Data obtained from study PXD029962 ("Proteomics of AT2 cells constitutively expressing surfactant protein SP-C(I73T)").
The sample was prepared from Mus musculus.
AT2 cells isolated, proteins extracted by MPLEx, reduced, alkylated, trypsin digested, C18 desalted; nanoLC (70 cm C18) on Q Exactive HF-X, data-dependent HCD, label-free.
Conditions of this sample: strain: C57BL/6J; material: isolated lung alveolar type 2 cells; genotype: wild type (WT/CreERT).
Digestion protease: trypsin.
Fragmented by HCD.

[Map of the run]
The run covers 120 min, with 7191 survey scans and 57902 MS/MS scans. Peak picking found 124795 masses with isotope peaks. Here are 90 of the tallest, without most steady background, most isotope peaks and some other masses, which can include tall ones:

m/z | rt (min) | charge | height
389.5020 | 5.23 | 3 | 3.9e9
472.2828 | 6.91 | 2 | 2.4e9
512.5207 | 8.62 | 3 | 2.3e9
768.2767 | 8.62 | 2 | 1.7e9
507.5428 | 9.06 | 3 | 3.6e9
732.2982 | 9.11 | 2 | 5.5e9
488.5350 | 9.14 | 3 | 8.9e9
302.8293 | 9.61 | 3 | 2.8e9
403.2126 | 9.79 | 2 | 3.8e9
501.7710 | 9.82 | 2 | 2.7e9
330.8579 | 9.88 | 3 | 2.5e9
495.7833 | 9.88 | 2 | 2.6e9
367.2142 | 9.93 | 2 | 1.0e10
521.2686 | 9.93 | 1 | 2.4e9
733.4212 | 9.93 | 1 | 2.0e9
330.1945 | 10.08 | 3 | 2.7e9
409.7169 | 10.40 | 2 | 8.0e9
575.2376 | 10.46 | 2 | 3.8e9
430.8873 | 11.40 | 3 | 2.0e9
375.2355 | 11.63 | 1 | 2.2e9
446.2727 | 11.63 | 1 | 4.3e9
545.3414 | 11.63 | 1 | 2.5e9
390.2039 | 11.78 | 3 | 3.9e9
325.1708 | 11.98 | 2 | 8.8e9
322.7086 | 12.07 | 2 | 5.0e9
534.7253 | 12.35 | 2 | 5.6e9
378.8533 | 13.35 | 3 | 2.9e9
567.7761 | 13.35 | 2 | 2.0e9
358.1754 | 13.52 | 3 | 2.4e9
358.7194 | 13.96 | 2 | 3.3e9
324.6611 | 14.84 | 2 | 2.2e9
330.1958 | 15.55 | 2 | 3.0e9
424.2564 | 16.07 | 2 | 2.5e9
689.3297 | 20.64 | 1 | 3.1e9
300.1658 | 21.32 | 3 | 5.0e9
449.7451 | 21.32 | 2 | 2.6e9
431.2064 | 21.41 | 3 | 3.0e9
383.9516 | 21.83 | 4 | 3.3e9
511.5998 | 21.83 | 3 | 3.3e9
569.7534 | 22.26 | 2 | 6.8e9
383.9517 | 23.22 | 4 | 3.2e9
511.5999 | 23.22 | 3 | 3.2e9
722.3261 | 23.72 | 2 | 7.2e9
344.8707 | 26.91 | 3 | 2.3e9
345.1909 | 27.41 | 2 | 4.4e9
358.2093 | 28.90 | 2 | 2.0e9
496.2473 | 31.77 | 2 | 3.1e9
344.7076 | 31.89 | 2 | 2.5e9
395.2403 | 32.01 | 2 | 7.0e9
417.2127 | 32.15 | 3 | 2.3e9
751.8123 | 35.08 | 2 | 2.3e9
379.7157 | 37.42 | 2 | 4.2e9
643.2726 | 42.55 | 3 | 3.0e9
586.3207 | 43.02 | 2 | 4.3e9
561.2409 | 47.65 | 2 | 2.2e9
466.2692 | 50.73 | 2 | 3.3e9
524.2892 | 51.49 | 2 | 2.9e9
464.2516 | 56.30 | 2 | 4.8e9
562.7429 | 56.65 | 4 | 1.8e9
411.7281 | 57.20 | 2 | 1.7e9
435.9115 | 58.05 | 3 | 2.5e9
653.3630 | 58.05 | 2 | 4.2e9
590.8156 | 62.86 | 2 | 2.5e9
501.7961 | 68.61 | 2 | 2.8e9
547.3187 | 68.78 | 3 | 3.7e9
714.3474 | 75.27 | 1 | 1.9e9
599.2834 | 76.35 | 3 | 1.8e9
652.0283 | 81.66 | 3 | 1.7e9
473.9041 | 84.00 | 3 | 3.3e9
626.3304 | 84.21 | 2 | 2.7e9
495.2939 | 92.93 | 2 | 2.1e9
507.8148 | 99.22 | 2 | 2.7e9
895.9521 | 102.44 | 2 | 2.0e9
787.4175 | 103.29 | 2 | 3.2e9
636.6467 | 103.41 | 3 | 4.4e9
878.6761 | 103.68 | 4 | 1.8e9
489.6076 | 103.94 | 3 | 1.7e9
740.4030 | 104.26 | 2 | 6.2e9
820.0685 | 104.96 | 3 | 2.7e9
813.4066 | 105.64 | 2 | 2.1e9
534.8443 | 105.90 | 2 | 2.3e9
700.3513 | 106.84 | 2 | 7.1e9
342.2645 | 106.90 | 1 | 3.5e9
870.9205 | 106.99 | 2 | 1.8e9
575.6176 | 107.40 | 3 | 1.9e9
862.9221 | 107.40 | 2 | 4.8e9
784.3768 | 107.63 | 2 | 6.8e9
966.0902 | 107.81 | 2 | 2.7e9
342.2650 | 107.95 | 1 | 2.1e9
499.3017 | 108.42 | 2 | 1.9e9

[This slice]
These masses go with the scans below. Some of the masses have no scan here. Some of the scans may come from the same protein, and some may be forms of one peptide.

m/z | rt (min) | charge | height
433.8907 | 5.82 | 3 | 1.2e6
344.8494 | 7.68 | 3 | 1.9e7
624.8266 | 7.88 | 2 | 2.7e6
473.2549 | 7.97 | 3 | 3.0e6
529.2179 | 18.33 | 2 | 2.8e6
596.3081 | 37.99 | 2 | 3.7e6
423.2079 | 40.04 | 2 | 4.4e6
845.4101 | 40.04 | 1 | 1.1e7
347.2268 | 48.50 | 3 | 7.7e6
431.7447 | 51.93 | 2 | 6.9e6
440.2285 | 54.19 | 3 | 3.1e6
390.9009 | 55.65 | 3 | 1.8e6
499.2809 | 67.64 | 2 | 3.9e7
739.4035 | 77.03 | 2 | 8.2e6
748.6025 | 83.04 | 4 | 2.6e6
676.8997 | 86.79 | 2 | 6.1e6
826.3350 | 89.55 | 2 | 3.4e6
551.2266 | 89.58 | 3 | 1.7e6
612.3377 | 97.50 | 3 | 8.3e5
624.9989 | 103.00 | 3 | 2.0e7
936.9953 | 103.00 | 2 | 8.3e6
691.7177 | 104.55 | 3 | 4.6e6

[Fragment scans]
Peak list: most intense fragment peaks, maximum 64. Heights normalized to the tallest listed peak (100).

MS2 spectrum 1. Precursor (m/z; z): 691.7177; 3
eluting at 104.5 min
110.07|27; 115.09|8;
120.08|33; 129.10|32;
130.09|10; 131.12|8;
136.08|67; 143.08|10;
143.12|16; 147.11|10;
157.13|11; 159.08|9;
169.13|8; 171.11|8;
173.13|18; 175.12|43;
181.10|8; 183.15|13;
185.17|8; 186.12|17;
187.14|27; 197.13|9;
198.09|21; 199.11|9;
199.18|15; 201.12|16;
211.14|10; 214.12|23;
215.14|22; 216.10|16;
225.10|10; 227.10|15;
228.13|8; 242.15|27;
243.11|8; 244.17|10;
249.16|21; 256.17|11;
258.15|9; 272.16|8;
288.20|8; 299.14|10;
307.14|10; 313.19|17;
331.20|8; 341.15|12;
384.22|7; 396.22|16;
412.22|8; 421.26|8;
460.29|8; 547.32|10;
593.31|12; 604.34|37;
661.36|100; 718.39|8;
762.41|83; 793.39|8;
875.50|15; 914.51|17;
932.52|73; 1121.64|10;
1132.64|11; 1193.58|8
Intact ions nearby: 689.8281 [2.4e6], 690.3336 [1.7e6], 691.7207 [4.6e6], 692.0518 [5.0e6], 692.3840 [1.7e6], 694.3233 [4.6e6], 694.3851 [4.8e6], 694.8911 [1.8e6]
Ion assignments: 175.12 y1 +R, 288.20 y2 +I, 460.29 y4 +AT, 547.32 y5 +S, 604.34 y6 +G, 661.36 y7 +G, 762.41 y8 +T, 875.50 y9 +L, 932.52 y10 +G, 1132.64 y12 +SL, 143.08 b2 +AA, 256.17 b3 +L, 384.22 b4 +Q, 186.12 y3-H2O^2, 914.51 y10-H2O, 115.09 a2, 198.09 int(TGG-H2O), 216.10 int(TGG), 258.15 int(SLG), 272.16 int(GLT), 313.19 int(ALQ)
Possible peptides:
#1 AALQNTTLQSLGLTGGSATIR (very high, 99%)

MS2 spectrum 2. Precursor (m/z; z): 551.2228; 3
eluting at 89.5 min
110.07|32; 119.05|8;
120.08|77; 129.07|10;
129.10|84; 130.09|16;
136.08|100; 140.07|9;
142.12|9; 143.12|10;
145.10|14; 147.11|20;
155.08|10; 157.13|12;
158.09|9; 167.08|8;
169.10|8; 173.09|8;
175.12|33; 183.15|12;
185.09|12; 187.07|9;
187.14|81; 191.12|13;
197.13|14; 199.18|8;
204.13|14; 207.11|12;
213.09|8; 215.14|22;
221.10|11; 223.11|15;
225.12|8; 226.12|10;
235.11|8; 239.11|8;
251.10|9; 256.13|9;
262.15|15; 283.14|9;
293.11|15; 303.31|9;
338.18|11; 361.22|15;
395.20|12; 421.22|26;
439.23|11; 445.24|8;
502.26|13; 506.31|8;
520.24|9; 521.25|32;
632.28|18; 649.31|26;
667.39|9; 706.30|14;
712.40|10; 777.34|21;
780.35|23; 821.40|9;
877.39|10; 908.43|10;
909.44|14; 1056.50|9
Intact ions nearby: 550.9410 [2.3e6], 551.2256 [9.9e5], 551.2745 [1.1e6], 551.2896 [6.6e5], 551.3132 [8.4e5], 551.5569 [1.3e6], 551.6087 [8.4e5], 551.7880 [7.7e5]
Ion assignments: 175.12 y1 +R, 262.15 y2 +S, 361.22 y3 +V, 521.25 y4 +C[Carbamidomethyl], 649.31 y5 +Q, 780.35 y6 +M, 158.09 y1-NH3, 632.28 y5-NH3, 213.09 b2-H2O, 136.08 imm. Y
Possible peptides:
#1 ETSYEMMMQC[Carbamidomethyl]VSR (high, 90%)

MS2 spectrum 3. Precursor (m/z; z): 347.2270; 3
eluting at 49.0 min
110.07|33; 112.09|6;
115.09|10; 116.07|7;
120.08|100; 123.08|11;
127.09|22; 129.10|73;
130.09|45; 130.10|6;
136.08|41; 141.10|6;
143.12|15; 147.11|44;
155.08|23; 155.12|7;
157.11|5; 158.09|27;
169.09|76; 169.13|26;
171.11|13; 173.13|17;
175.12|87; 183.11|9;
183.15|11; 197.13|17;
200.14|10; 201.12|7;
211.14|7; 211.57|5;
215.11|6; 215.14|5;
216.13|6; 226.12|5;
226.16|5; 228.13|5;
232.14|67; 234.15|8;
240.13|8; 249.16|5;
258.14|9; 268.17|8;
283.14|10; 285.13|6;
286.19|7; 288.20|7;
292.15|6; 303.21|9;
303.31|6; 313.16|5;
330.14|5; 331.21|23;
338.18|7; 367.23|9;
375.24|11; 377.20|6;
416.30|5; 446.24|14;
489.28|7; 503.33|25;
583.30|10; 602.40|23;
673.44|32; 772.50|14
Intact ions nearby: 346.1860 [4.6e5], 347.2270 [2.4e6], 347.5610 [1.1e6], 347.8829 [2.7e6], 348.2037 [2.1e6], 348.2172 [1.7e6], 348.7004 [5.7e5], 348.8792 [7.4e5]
Ion assignments: 175.12 y1 +R, 303.21 y2 +K, 416.30 y3 +I, 503.33 y4 +S, 602.40 y5 +V, 673.44 y6 +A, 772.50 y7 +V, 171.11 b2 +LG, 268.17 b3 +P, 367.23 b4 +V, 157.11 y1-H2O, 158.09 y1-NH3, 286.19 y2-NH3, 200.14 y3-NH3^2, 143.12 a2, 240.13 int(AVS-H2O), 258.14 int(AVS), 112.09 imm. R-NH3
Possible peptides:
#1 LGPVAVSIKR (very high, 99%)

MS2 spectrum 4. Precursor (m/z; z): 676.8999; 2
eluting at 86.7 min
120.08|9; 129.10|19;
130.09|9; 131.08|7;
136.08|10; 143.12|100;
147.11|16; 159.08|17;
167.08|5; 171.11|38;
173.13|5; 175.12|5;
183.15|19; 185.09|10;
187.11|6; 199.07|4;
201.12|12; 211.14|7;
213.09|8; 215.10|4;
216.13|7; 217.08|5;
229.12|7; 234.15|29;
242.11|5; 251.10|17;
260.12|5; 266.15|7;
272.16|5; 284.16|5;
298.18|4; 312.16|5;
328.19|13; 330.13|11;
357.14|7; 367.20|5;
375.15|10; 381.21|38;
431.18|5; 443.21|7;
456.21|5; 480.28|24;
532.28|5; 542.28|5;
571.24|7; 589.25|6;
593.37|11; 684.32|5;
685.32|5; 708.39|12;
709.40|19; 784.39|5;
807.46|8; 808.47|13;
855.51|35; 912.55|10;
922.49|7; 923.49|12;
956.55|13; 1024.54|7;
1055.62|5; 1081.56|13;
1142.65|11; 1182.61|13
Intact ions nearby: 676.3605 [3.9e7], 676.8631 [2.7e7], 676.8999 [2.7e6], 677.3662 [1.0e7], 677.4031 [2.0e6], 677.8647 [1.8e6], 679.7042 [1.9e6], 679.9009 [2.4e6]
Ion assignments: 175.12 y1 +R, 855.51 y8, 956.55 y9 +T, 1055.62 y10 +V, 1142.65 y11 +S, 211.14 b2 +LP, 298.18 b3 +S, 480.28 b5-H2O, 183.15 a2
Possible peptides:
#1 LPSVTPAQIVTAR (high, 90%)
Likely also present: AVTGTDVDIVFSK, charge 2, m/z 676.36; its peaks: 147.11 y1, 171.11 b2, 234.15 y2, 272.16 b3, 381.21 y3, 593.37 y5, 708.39 y6, 807.46 y7, 922.49 y8

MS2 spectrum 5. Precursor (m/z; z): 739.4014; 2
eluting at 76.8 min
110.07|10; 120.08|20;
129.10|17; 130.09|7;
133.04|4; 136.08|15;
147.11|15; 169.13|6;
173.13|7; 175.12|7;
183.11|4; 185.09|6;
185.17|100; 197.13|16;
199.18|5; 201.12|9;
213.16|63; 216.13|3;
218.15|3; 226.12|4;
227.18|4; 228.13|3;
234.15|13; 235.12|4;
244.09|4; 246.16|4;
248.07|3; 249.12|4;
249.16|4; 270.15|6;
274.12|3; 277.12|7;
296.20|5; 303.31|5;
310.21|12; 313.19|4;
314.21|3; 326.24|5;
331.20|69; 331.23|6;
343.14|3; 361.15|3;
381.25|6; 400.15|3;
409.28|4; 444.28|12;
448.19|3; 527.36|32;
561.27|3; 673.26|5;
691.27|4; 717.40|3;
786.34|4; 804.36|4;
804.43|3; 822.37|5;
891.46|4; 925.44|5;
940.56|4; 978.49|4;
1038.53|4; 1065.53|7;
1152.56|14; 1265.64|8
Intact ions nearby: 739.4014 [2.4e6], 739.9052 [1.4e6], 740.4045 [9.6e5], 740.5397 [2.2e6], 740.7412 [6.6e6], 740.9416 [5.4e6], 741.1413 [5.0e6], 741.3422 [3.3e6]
Ion assignments: 147.11 y1 +K, 234.15 y2 +S, 331.20 y3 +P, 444.28 y4 +L, 717.40 y6 +C[Carbamidomethyl]L, 804.43 y7 +S, 891.46 y8 +S, 978.49 y9 +S, 1065.53 y10 +S, 1152.56 y11 +S, 1265.64 y12 +L, 213.16 b2 +VI, 326.24 b3 +L, 129.10 y1-H2O, 130.09 y1-NH3, 216.13 y2-H2O, 313.19 y3-H2O, 185.17 a2, 173.13 int(LS-CO), 183.11 int(LS-H2O), 185.09 int(PS), 199.18 int(IL-CO), 201.12 int(LS), 227.18 int(IL), 248.07 int(SC[Carbamidomethyl]), 274.12 int(C[Carbamidomethyl]L), 296.20 int(ILS-H2O), 314.21 int(ILS), 343.14 int(SC[Carbamidomethyl]L-H2O), 361.15 int(SC[Carbamidomethyl]L), 448.19 int(SSC[Carbamidomethyl]L), 133.04 imm. C(cam)
Possible peptides:
#1 VILSSSSSC[Carbamidomethyl]LLPSK (very high, 99%)

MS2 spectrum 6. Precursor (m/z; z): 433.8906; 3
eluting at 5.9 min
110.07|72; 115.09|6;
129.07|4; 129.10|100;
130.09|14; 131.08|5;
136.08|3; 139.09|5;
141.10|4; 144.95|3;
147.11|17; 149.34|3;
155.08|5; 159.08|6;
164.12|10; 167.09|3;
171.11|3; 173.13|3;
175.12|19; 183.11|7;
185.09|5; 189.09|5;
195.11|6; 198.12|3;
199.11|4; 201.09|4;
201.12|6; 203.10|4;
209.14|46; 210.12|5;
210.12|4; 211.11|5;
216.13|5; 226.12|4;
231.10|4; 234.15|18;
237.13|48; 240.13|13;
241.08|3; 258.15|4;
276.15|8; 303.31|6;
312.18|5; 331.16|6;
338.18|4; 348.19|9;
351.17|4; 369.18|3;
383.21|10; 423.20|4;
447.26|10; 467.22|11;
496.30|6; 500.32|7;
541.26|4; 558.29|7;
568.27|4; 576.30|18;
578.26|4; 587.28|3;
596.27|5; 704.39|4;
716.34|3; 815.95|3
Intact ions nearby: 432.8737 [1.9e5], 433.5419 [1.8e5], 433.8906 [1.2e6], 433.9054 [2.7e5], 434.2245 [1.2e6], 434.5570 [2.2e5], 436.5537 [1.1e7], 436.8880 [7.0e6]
Ion assignments: 147.11 y1 +K, 234.15 y2 +S, 348.19 y3 +N, 447.26 y4 +V, 576.30 y5 +E, 704.39 y6 +K, 237.13 b2 +HV, 338.18 b3 +T, 467.22 b4 +E, 596.27 b5 +E, 129.10 y1-H2O, 130.09 y1-NH3, 216.13 y2-H2O, 331.16 y3-NH3, 558.29 y5-H2O, 578.26 b5-H2O, 568.27 b10-H2O^2, 209.14 a2, 173.13 int(VT-CO), 183.11 int(VT-H2O), 201.12 int(VT), 203.10 int(TE-CO), 231.10 int(TE), 240.13 int(EK-H2O), 258.15 int(EK), 110.07 imm. H
Possible peptides:
#1 HVTEEKEVNSK (very high, 99%)

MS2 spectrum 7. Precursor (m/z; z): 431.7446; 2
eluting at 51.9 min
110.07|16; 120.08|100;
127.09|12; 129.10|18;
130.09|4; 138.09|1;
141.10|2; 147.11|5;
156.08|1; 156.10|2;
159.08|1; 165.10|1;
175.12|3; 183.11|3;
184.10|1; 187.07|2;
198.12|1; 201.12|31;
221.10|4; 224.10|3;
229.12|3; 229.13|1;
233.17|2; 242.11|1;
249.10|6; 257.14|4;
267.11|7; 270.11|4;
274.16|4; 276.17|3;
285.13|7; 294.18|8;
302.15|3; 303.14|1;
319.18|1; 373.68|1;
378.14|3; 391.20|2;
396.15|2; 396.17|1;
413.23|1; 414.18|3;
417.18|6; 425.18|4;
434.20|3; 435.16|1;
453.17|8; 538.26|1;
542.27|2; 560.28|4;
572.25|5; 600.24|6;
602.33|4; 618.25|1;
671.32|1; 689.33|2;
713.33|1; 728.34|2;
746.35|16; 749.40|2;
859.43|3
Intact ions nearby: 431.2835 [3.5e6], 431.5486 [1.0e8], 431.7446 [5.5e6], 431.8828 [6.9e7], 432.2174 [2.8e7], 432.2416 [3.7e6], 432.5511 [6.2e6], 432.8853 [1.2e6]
Ion assignments: 175.12 y1 +R, 602.33 y5, 749.40 y6 +F, 257.14 y4-H2O^2, 233.17 a2, 120.08 imm. F
Possible peptides:
#1 IFAQLDR (low, 55%)

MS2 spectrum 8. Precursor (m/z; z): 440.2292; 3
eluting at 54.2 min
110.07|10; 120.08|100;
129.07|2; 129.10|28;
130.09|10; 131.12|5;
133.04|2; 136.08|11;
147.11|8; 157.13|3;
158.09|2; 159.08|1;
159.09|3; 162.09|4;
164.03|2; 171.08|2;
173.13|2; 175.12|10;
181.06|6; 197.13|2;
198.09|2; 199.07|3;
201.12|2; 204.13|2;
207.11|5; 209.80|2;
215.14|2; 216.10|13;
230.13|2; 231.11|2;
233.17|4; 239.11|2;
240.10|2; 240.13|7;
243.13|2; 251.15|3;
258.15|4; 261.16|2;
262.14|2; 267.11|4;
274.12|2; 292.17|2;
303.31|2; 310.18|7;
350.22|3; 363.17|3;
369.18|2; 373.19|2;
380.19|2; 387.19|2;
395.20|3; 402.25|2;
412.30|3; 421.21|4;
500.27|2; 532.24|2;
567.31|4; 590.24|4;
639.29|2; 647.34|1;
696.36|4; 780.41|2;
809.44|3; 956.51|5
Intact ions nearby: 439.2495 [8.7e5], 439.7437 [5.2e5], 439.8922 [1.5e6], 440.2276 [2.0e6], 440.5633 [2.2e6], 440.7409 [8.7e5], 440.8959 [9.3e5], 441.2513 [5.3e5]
Ion assignments: 147.11 y1 +K, 310.18 y2 +Y, 567.31 y4 +KE, 696.36 y5 +E, 809.44 y6 +L, 956.51 y7 +F, 363.17 b3 +FSQ, 129.10 y1-H2O, 130.09 y1-NH3, 292.17 y2-H2O, 421.21 y3-H2O, 207.11 a2, 198.09 int(SQ-H2O), 215.14 int(LE-CO), 216.10 int(SQ), 233.17 int(FL-CO), 240.13 int(EK-H2O), 243.13 int(LE), 258.15 int(EK), 261.16 int(FL), 369.18 int(EKE-H2O), 387.19 int(EKE), 500.27 int(LEKE), 120.08 imm. F, 136.08 imm. Y
Possible peptides:
#1 FSQFLEKEYK (very high, 99%)

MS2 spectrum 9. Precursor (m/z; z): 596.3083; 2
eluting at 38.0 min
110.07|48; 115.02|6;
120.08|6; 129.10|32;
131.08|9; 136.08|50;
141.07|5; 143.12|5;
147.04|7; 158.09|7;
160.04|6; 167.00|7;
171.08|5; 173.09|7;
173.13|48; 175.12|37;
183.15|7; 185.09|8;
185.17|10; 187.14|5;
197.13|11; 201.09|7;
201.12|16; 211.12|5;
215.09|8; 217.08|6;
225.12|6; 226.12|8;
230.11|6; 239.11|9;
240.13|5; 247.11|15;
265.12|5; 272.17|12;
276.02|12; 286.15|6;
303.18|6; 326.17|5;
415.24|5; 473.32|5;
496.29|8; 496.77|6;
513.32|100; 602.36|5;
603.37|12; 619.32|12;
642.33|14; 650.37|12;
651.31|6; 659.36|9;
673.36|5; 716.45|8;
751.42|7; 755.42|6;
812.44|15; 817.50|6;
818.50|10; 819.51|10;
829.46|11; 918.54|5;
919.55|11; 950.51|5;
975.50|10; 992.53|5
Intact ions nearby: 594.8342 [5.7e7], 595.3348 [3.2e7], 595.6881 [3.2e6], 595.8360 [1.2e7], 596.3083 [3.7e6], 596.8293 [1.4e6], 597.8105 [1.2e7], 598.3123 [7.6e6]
Ion assignments: 175.12 y1 +R, 303.18 y2 +Q, 513.32 y4 +PI, 650.37 y5 +H, 751.42 y6 +T, 225.12 b2 +[Gln->pyro-Glu]-QL, 326.17 b3 +T, 158.09 y1-NH3, 286.15 y2-NH3, 496.29 y4-NH3, 197.13 a2, 110.07 imm. H
Possible peptides:
#1 [Gln->pyro-Glu]-QLTDTHPIQR (high, 90%)

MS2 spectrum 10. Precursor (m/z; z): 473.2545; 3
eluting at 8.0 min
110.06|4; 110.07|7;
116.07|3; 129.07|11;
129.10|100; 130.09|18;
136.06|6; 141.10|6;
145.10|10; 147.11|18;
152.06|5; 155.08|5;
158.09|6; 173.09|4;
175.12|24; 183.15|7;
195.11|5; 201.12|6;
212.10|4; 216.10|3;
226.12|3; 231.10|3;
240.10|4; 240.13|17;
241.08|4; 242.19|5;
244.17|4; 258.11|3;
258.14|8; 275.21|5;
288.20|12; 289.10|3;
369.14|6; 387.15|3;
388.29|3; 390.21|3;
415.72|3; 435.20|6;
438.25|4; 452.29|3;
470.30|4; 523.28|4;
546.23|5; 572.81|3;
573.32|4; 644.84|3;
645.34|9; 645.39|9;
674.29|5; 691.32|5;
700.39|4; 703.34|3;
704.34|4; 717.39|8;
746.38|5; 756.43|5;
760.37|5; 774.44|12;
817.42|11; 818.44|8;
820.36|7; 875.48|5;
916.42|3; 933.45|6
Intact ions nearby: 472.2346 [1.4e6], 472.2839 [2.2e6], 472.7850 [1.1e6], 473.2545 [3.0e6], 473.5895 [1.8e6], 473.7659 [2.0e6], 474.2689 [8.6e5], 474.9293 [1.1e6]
Ion assignments: 147.11 y1 +K, 435.20 y3 +C[Carbamidomethyl]Q, 691.32 y5 +QQ, 820.36 y6 +E, 933.45 y7 +L, 129.10 y1-H2O, 130.09 y1-NH3, 258.14 y2-NH3, 546.23 y4-NH3, 674.29 y5-NH3, 916.42 y7-NH3
Possible peptides:
#1 KVEKLEQQC[Carbamidomethyl]QK (very high, 99%)

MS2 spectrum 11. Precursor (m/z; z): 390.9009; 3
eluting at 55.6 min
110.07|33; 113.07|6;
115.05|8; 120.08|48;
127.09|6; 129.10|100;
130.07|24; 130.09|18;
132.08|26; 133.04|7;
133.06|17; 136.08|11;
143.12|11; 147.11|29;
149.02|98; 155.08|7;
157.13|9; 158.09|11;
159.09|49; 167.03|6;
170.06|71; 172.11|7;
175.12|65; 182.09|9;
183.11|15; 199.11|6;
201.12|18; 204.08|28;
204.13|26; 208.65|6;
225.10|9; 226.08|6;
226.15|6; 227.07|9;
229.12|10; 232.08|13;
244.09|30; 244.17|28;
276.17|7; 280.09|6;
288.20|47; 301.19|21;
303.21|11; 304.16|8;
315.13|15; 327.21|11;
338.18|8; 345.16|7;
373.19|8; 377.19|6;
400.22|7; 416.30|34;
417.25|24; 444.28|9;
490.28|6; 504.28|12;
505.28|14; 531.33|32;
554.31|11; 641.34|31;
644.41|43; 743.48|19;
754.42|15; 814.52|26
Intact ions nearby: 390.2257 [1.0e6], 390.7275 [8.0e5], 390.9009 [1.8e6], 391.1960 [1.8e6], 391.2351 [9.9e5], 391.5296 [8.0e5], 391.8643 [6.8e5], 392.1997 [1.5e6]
Ion assignments: 175.12 y1 +R, 303.21 y2 +K, 416.30 y3 +L, 208.65 y3^2, 531.33 y4 +D, 644.41 y5 +L, 743.48 y6 +V, 814.52 y7 +A, 229.12 b2 +LD, 158.09 y1-NH3, 490.28 b9-NH3^2, 201.12 a2, 315.13 int(DQA)
Possible peptides:
#1 LDQAVLDLKR (very high, 99%)
Likely also present: WC[Carbamidomethyl]ALSHLER, charge 3, m/z 391.20; its peaks: 304.16 y2, 417.25 y3, 554.31 y4, 641.34 y5, 754.42 y6

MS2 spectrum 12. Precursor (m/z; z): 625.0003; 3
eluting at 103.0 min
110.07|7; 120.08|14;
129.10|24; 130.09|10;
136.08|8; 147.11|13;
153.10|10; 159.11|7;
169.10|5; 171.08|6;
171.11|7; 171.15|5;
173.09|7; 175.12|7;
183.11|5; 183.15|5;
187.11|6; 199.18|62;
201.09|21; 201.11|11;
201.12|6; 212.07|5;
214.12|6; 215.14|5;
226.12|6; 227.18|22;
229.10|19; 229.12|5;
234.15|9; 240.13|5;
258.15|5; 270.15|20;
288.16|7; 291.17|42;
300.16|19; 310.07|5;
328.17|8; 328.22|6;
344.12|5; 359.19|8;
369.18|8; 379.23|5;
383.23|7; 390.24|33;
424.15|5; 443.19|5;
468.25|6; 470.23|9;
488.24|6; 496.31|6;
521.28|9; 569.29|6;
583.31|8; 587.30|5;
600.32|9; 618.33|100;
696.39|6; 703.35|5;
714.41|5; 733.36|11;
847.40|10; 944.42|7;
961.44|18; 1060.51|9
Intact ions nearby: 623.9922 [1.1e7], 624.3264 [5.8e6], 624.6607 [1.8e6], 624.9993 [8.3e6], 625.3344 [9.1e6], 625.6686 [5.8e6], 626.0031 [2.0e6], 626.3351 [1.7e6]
Ion assignments: 147.11 y1 +K, 234.15 y2 +S, 291.17 y3 +G, 390.24 y4 +V, 521.28 y5 +M, 618.33 y6 +P, 733.36 y7 +D, 847.40 y8 +N, 961.44 y9 +N, 1060.51 y10 +V, 587.30 y17^3, 227.18 b2 +LI, 328.22 b3 +T, 714.41 b7, 129.10 y1-H2O, 130.09 y1-NH3, 187.11 y4-NH3^2, 600.32 y6-H2O, 944.42 y9-NH3, 496.31 b5-H2O, 696.39 b7-H2O, 199.18 a2, 171.11 int(VA), 173.09 int(AE-CO), 201.09 int(AE), 201.11 int(PM-CO), 201.12 int(EV-CO), 214.12 int(VN), 215.14 int(IT), 229.10 int(PM), 229.12 int(EV), 240.13 int(SVA-H2O), 258.15 int(SVA), 270.15 int(TSV-H2O), 288.16 int(TSV), 300.16 int(VAE), 328.17 int(PMV), 344.12 int(NND), 359.19 int(TSVA), 443.19 int(VNND)
Possible peptides:
#1 LITSVAEVVNNDPMVGSK (very high, 99%)

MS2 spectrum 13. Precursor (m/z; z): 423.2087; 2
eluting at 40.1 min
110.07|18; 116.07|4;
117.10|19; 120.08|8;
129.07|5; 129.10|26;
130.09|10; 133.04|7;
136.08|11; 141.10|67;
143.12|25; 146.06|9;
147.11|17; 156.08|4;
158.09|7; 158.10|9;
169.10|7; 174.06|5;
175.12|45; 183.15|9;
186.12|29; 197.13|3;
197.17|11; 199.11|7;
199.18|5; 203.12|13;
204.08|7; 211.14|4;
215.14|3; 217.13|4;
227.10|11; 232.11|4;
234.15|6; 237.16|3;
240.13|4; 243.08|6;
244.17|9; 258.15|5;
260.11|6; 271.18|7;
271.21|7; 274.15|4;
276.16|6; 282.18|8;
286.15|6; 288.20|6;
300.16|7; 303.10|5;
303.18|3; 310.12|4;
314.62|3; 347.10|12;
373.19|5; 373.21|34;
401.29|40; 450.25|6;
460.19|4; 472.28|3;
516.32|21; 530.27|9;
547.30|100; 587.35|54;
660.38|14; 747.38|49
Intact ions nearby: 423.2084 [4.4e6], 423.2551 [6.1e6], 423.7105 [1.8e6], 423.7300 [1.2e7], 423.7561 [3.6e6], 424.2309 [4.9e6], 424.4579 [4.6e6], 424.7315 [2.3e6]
Ion assignments: 147.11 y1 +K, 276.16 y2 +E, 373.21 y3 +P, 472.28 y4 +V, 174.06 b1 +[Acetyl]-M, 303.10 b2 +E, 129.10 y1-H2O, 130.09 y1-NH3, 258.15 y2-H2O, 146.06 a1
Possible peptides:
#1 [Acetyl]-MEAVPEK (high, 90%)
Likely also present: VC[Carbamidomethyl]ADLIR, charge 2, m/z 423.73; its peaks: 175.12 y1, 260.11 b2, 288.20 y2, 401.29 y3, 516.32 y4, 587.35 y5, 747.38 y6

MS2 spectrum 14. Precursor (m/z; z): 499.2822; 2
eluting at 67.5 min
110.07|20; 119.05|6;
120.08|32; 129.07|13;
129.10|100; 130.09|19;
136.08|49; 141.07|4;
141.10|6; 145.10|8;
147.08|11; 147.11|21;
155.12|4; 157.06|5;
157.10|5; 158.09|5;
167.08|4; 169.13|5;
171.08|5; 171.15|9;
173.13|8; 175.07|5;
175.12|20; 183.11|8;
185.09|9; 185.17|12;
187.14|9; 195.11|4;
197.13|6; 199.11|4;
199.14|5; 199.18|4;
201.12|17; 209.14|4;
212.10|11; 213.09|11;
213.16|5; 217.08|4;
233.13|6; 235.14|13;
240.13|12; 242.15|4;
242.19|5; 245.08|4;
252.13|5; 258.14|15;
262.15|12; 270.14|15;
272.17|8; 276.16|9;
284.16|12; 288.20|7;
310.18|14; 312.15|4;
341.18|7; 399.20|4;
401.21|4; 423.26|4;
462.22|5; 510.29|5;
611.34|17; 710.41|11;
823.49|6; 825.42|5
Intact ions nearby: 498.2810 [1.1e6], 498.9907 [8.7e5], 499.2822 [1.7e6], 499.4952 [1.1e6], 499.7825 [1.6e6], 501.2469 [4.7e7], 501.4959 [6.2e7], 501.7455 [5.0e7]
Ion assignments: 147.11 y1 +K, 310.18 y2 +Y, 423.26 y3 +L, 510.29 y4 +S, 611.34 y5 +T, 710.41 y6 +V, 823.49 y7 +L, 175.07 b2 +SS, 129.10 y1-H2O, 130.09 y1-NH3, 157.06 b2-H2O, 270.14 b3-H2O, 147.08 a2, 136.08 imm. Y
Possible peptides:
#1 SSLVTSLYK (very high, 99%)

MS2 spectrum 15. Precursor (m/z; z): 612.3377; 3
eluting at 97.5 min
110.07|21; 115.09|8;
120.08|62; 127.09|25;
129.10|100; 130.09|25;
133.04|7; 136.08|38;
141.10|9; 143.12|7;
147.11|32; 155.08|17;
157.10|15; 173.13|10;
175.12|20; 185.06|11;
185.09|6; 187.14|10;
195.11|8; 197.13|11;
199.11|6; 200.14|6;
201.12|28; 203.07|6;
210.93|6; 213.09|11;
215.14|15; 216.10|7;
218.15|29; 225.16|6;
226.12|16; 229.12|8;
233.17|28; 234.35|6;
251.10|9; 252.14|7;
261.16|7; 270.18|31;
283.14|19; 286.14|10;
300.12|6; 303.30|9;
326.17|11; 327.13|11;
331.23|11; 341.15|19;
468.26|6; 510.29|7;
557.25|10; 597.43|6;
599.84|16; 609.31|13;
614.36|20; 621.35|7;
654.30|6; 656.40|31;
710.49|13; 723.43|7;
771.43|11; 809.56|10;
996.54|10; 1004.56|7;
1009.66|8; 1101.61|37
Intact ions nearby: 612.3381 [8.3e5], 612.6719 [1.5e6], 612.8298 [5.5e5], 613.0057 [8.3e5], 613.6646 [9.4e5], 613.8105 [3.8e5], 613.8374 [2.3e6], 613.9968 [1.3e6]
Ion assignments: 147.11 y1 +K, 218.15 y2 +A, 331.23 y3 +L, 1004.56 y9, 1101.61 y10 +P, 599.84 y11^2 +P, 157.10 b2 +GV, 270.18 b3 +L, 130.09 y1-NH3, 200.14 y2-H2O, 201.12 y2-NH3, 129.10 a2, 127.09 int(GP-CO), 155.08 int(GP), 187.14 int(TL-CO), 195.11 int(PP), 197.13 int(TL-H2O), 215.14 int(TL), 233.17 int(LF-CO), 252.14 int(GPP), 261.16 int(LF), 557.25 int(PGC[Carbamidomethyl]GK[Carbamidomethyl]), 654.30 int(PPGC[Carbamidomethyl]GK[Carbamidomethyl]), 120.08 imm. F, 133.04 imm. C(cam), 136.08 imm. Y
Possible peptides:
#1 GVLFYGPPGC[Carbamidomethyl]GK[Carbamidomethyl]TLLAK (moderate, 70%)

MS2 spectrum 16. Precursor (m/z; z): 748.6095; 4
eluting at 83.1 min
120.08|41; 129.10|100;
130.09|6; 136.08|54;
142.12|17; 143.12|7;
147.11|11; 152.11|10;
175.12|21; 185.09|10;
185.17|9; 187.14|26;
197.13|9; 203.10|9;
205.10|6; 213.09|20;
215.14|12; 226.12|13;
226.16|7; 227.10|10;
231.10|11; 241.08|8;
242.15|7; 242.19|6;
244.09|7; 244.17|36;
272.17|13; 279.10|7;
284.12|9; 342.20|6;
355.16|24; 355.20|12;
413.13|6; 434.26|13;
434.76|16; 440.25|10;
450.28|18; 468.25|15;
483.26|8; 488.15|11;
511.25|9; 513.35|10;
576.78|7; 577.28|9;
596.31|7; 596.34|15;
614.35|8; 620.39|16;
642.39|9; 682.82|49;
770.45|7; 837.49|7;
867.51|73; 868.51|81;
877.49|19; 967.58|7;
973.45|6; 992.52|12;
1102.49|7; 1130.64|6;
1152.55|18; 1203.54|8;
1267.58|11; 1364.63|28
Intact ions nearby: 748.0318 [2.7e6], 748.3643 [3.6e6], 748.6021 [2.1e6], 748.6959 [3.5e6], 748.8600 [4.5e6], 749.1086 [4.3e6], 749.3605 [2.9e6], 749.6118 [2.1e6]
Ion assignments: 147.11 y1 +K, 244.17 y2 +P, 614.35 y5 +LQE, 973.45 y8 +EDD, 1102.49 y9 +E, 1203.54 y10 +T, 215.14 b2 +LT, 129.10 y1-H2O, 130.09 y1-NH3, 226.16 y2-H2O, 355.20 y3-H2O, 483.26 y4-H2O, 596.34 y5-H2O, 197.13 b2-H2O, 187.14 a2
Possible peptides:
#1 LTEEGDALKEEMNKAQTEEDDLQEPK selected as M+1 (high, 85%)

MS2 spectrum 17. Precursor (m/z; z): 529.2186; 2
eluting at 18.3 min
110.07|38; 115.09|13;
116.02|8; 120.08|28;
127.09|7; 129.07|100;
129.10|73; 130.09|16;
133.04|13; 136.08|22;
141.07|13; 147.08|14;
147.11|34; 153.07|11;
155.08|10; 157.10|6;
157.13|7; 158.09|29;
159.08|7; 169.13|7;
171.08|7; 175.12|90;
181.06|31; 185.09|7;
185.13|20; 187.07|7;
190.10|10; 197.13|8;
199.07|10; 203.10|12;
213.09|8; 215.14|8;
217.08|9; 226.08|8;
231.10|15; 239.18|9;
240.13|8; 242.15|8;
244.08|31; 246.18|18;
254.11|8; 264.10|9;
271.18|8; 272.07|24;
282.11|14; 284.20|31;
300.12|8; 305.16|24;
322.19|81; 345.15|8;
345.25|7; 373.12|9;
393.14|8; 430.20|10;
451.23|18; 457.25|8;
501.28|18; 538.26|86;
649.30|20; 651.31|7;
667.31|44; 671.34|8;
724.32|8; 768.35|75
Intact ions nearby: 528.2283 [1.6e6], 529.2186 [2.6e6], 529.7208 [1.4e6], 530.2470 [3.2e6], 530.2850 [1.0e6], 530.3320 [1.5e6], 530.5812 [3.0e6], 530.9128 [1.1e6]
Ion assignments: 175.12 y1 +R, 322.19 y2 +F, 451.23 y3 +E, 538.26 y4 +S, 667.31 y5 +E, 768.35 y6 +T, 158.09 y1-NH3, 305.16 y2-NH3, 649.30 y5-H2O, 272.07 b2-H2O, 373.12 b3-H2O, 120.08 imm. F, 133.04 imm. C(cam)
Possible peptides:
#1 EC[Carbamidomethyl]TESEFR (very high, 99%)

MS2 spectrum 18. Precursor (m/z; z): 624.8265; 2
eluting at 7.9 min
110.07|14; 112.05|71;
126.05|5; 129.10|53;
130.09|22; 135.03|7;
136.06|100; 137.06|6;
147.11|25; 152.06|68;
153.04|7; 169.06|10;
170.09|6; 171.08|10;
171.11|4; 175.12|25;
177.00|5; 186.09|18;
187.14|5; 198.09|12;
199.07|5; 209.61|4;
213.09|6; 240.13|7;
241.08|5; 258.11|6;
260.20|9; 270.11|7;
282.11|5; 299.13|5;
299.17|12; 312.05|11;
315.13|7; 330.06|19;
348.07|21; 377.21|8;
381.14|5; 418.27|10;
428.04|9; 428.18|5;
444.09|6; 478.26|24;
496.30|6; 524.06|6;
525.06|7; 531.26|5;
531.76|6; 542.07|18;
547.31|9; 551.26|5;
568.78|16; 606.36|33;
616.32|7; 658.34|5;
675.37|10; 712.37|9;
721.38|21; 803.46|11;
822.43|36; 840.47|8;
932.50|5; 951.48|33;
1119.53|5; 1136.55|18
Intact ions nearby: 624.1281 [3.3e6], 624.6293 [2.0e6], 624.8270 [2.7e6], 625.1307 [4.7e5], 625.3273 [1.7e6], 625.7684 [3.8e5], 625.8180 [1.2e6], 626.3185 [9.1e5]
Ion assignments: 147.11 y1 +K, 260.20 y2 +L, 418.27 y4 +GT, 547.31 y5 +E, 675.37 y6 +Q, 803.46 y7 +K, 932.50 y8 +E, 129.10 y1-H2O, 130.09 y1-NH3, 658.34 y6-NH3, 198.09 b2-H2O, 199.07 b2-NH3, 299.13 b3-H2O, 428.18 b4-H2O, 616.32 prec-NH3^2
Possible peptides:
#1 QSTEKQEGTLK (high, 90%)

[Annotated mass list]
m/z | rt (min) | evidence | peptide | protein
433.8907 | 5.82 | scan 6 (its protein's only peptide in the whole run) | HVTEEKEVNSK | Rnaseh2b (rests on one peptide)
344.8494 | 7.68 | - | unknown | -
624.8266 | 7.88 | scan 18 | QSTEKQEGTLK | Akap12
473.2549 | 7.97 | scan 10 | KVEKLEQQC[Carbamidomethyl]QK | Exoc5
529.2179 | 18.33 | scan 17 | EC[Carbamidomethyl]TESEFR | Lrp2
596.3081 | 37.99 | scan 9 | [Gln->pyro-Glu]-QLTDTHPIQR | Rsph4a
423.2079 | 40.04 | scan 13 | [Acetyl]-MEAVPEK | Rpl7
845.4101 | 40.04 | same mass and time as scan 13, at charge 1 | [Acetyl]-MEAVPEK | Rpl7
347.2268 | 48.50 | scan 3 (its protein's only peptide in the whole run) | LGPVAVSIKR | Sipa1l3 (rests on one peptide)
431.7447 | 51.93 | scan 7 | IFAQLDR (uncertain) | Cryl1, if the peptide is right
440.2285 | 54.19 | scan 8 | FSQFLEKEYK | Pygl
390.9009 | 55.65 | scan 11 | LDQAVLDLKR | Unc45a
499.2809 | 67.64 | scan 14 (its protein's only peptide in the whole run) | SSLVTSLYK | Hycc1 (rests on one peptide)
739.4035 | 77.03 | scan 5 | VILSSSSSC[Carbamidomethyl]LLPSK | Cryl1
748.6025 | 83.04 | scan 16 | LTEEGDALKEEMNKAQTEEDDLQEPK selected as M+1 | Akap12
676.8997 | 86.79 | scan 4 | LPSVTPAQIVTAR | Rsph4a
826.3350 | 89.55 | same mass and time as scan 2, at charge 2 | ETSYEMMMQC[Carbamidomethyl]VSR | Mtch1
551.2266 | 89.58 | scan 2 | ETSYEMMMQC[Carbamidomethyl]VSR | Mtch1
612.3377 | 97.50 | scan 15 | GVLFYGPPGC[Carbamidomethyl]GK[Carbamidomethyl]TLLAK (uncertain) | Vcp, if the peptide is right
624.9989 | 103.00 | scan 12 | LITSVAEVVNNDPMVGSK | Pygl
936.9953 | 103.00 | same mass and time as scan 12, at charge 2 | LITSVAEVVNNDPMVGSK | Pygl
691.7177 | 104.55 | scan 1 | AALQNTTLQSLGLTGGSATIR | Aspscr1

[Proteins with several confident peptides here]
- Scans 4 and 9: 2 peptides of Radial spoke head protein 4 homolog A (Rsph4a, Q8BYM7). These scans cover residues 342-351 and 443-455 of its 716 residues.
- Scans 8 and 12: 2 peptides of Glycogen phosphorylase, liver form (Pygl, Q9ET01). These scans cover residues 546-555 and 623-640 of its 850 residues.
- Scans 16 and 18: 2 peptides of A-kinase anchor protein 12 (Akap12, Q9WTQ5). These scans cover residues 220-230 and 1653-1678 of its 1684 residues.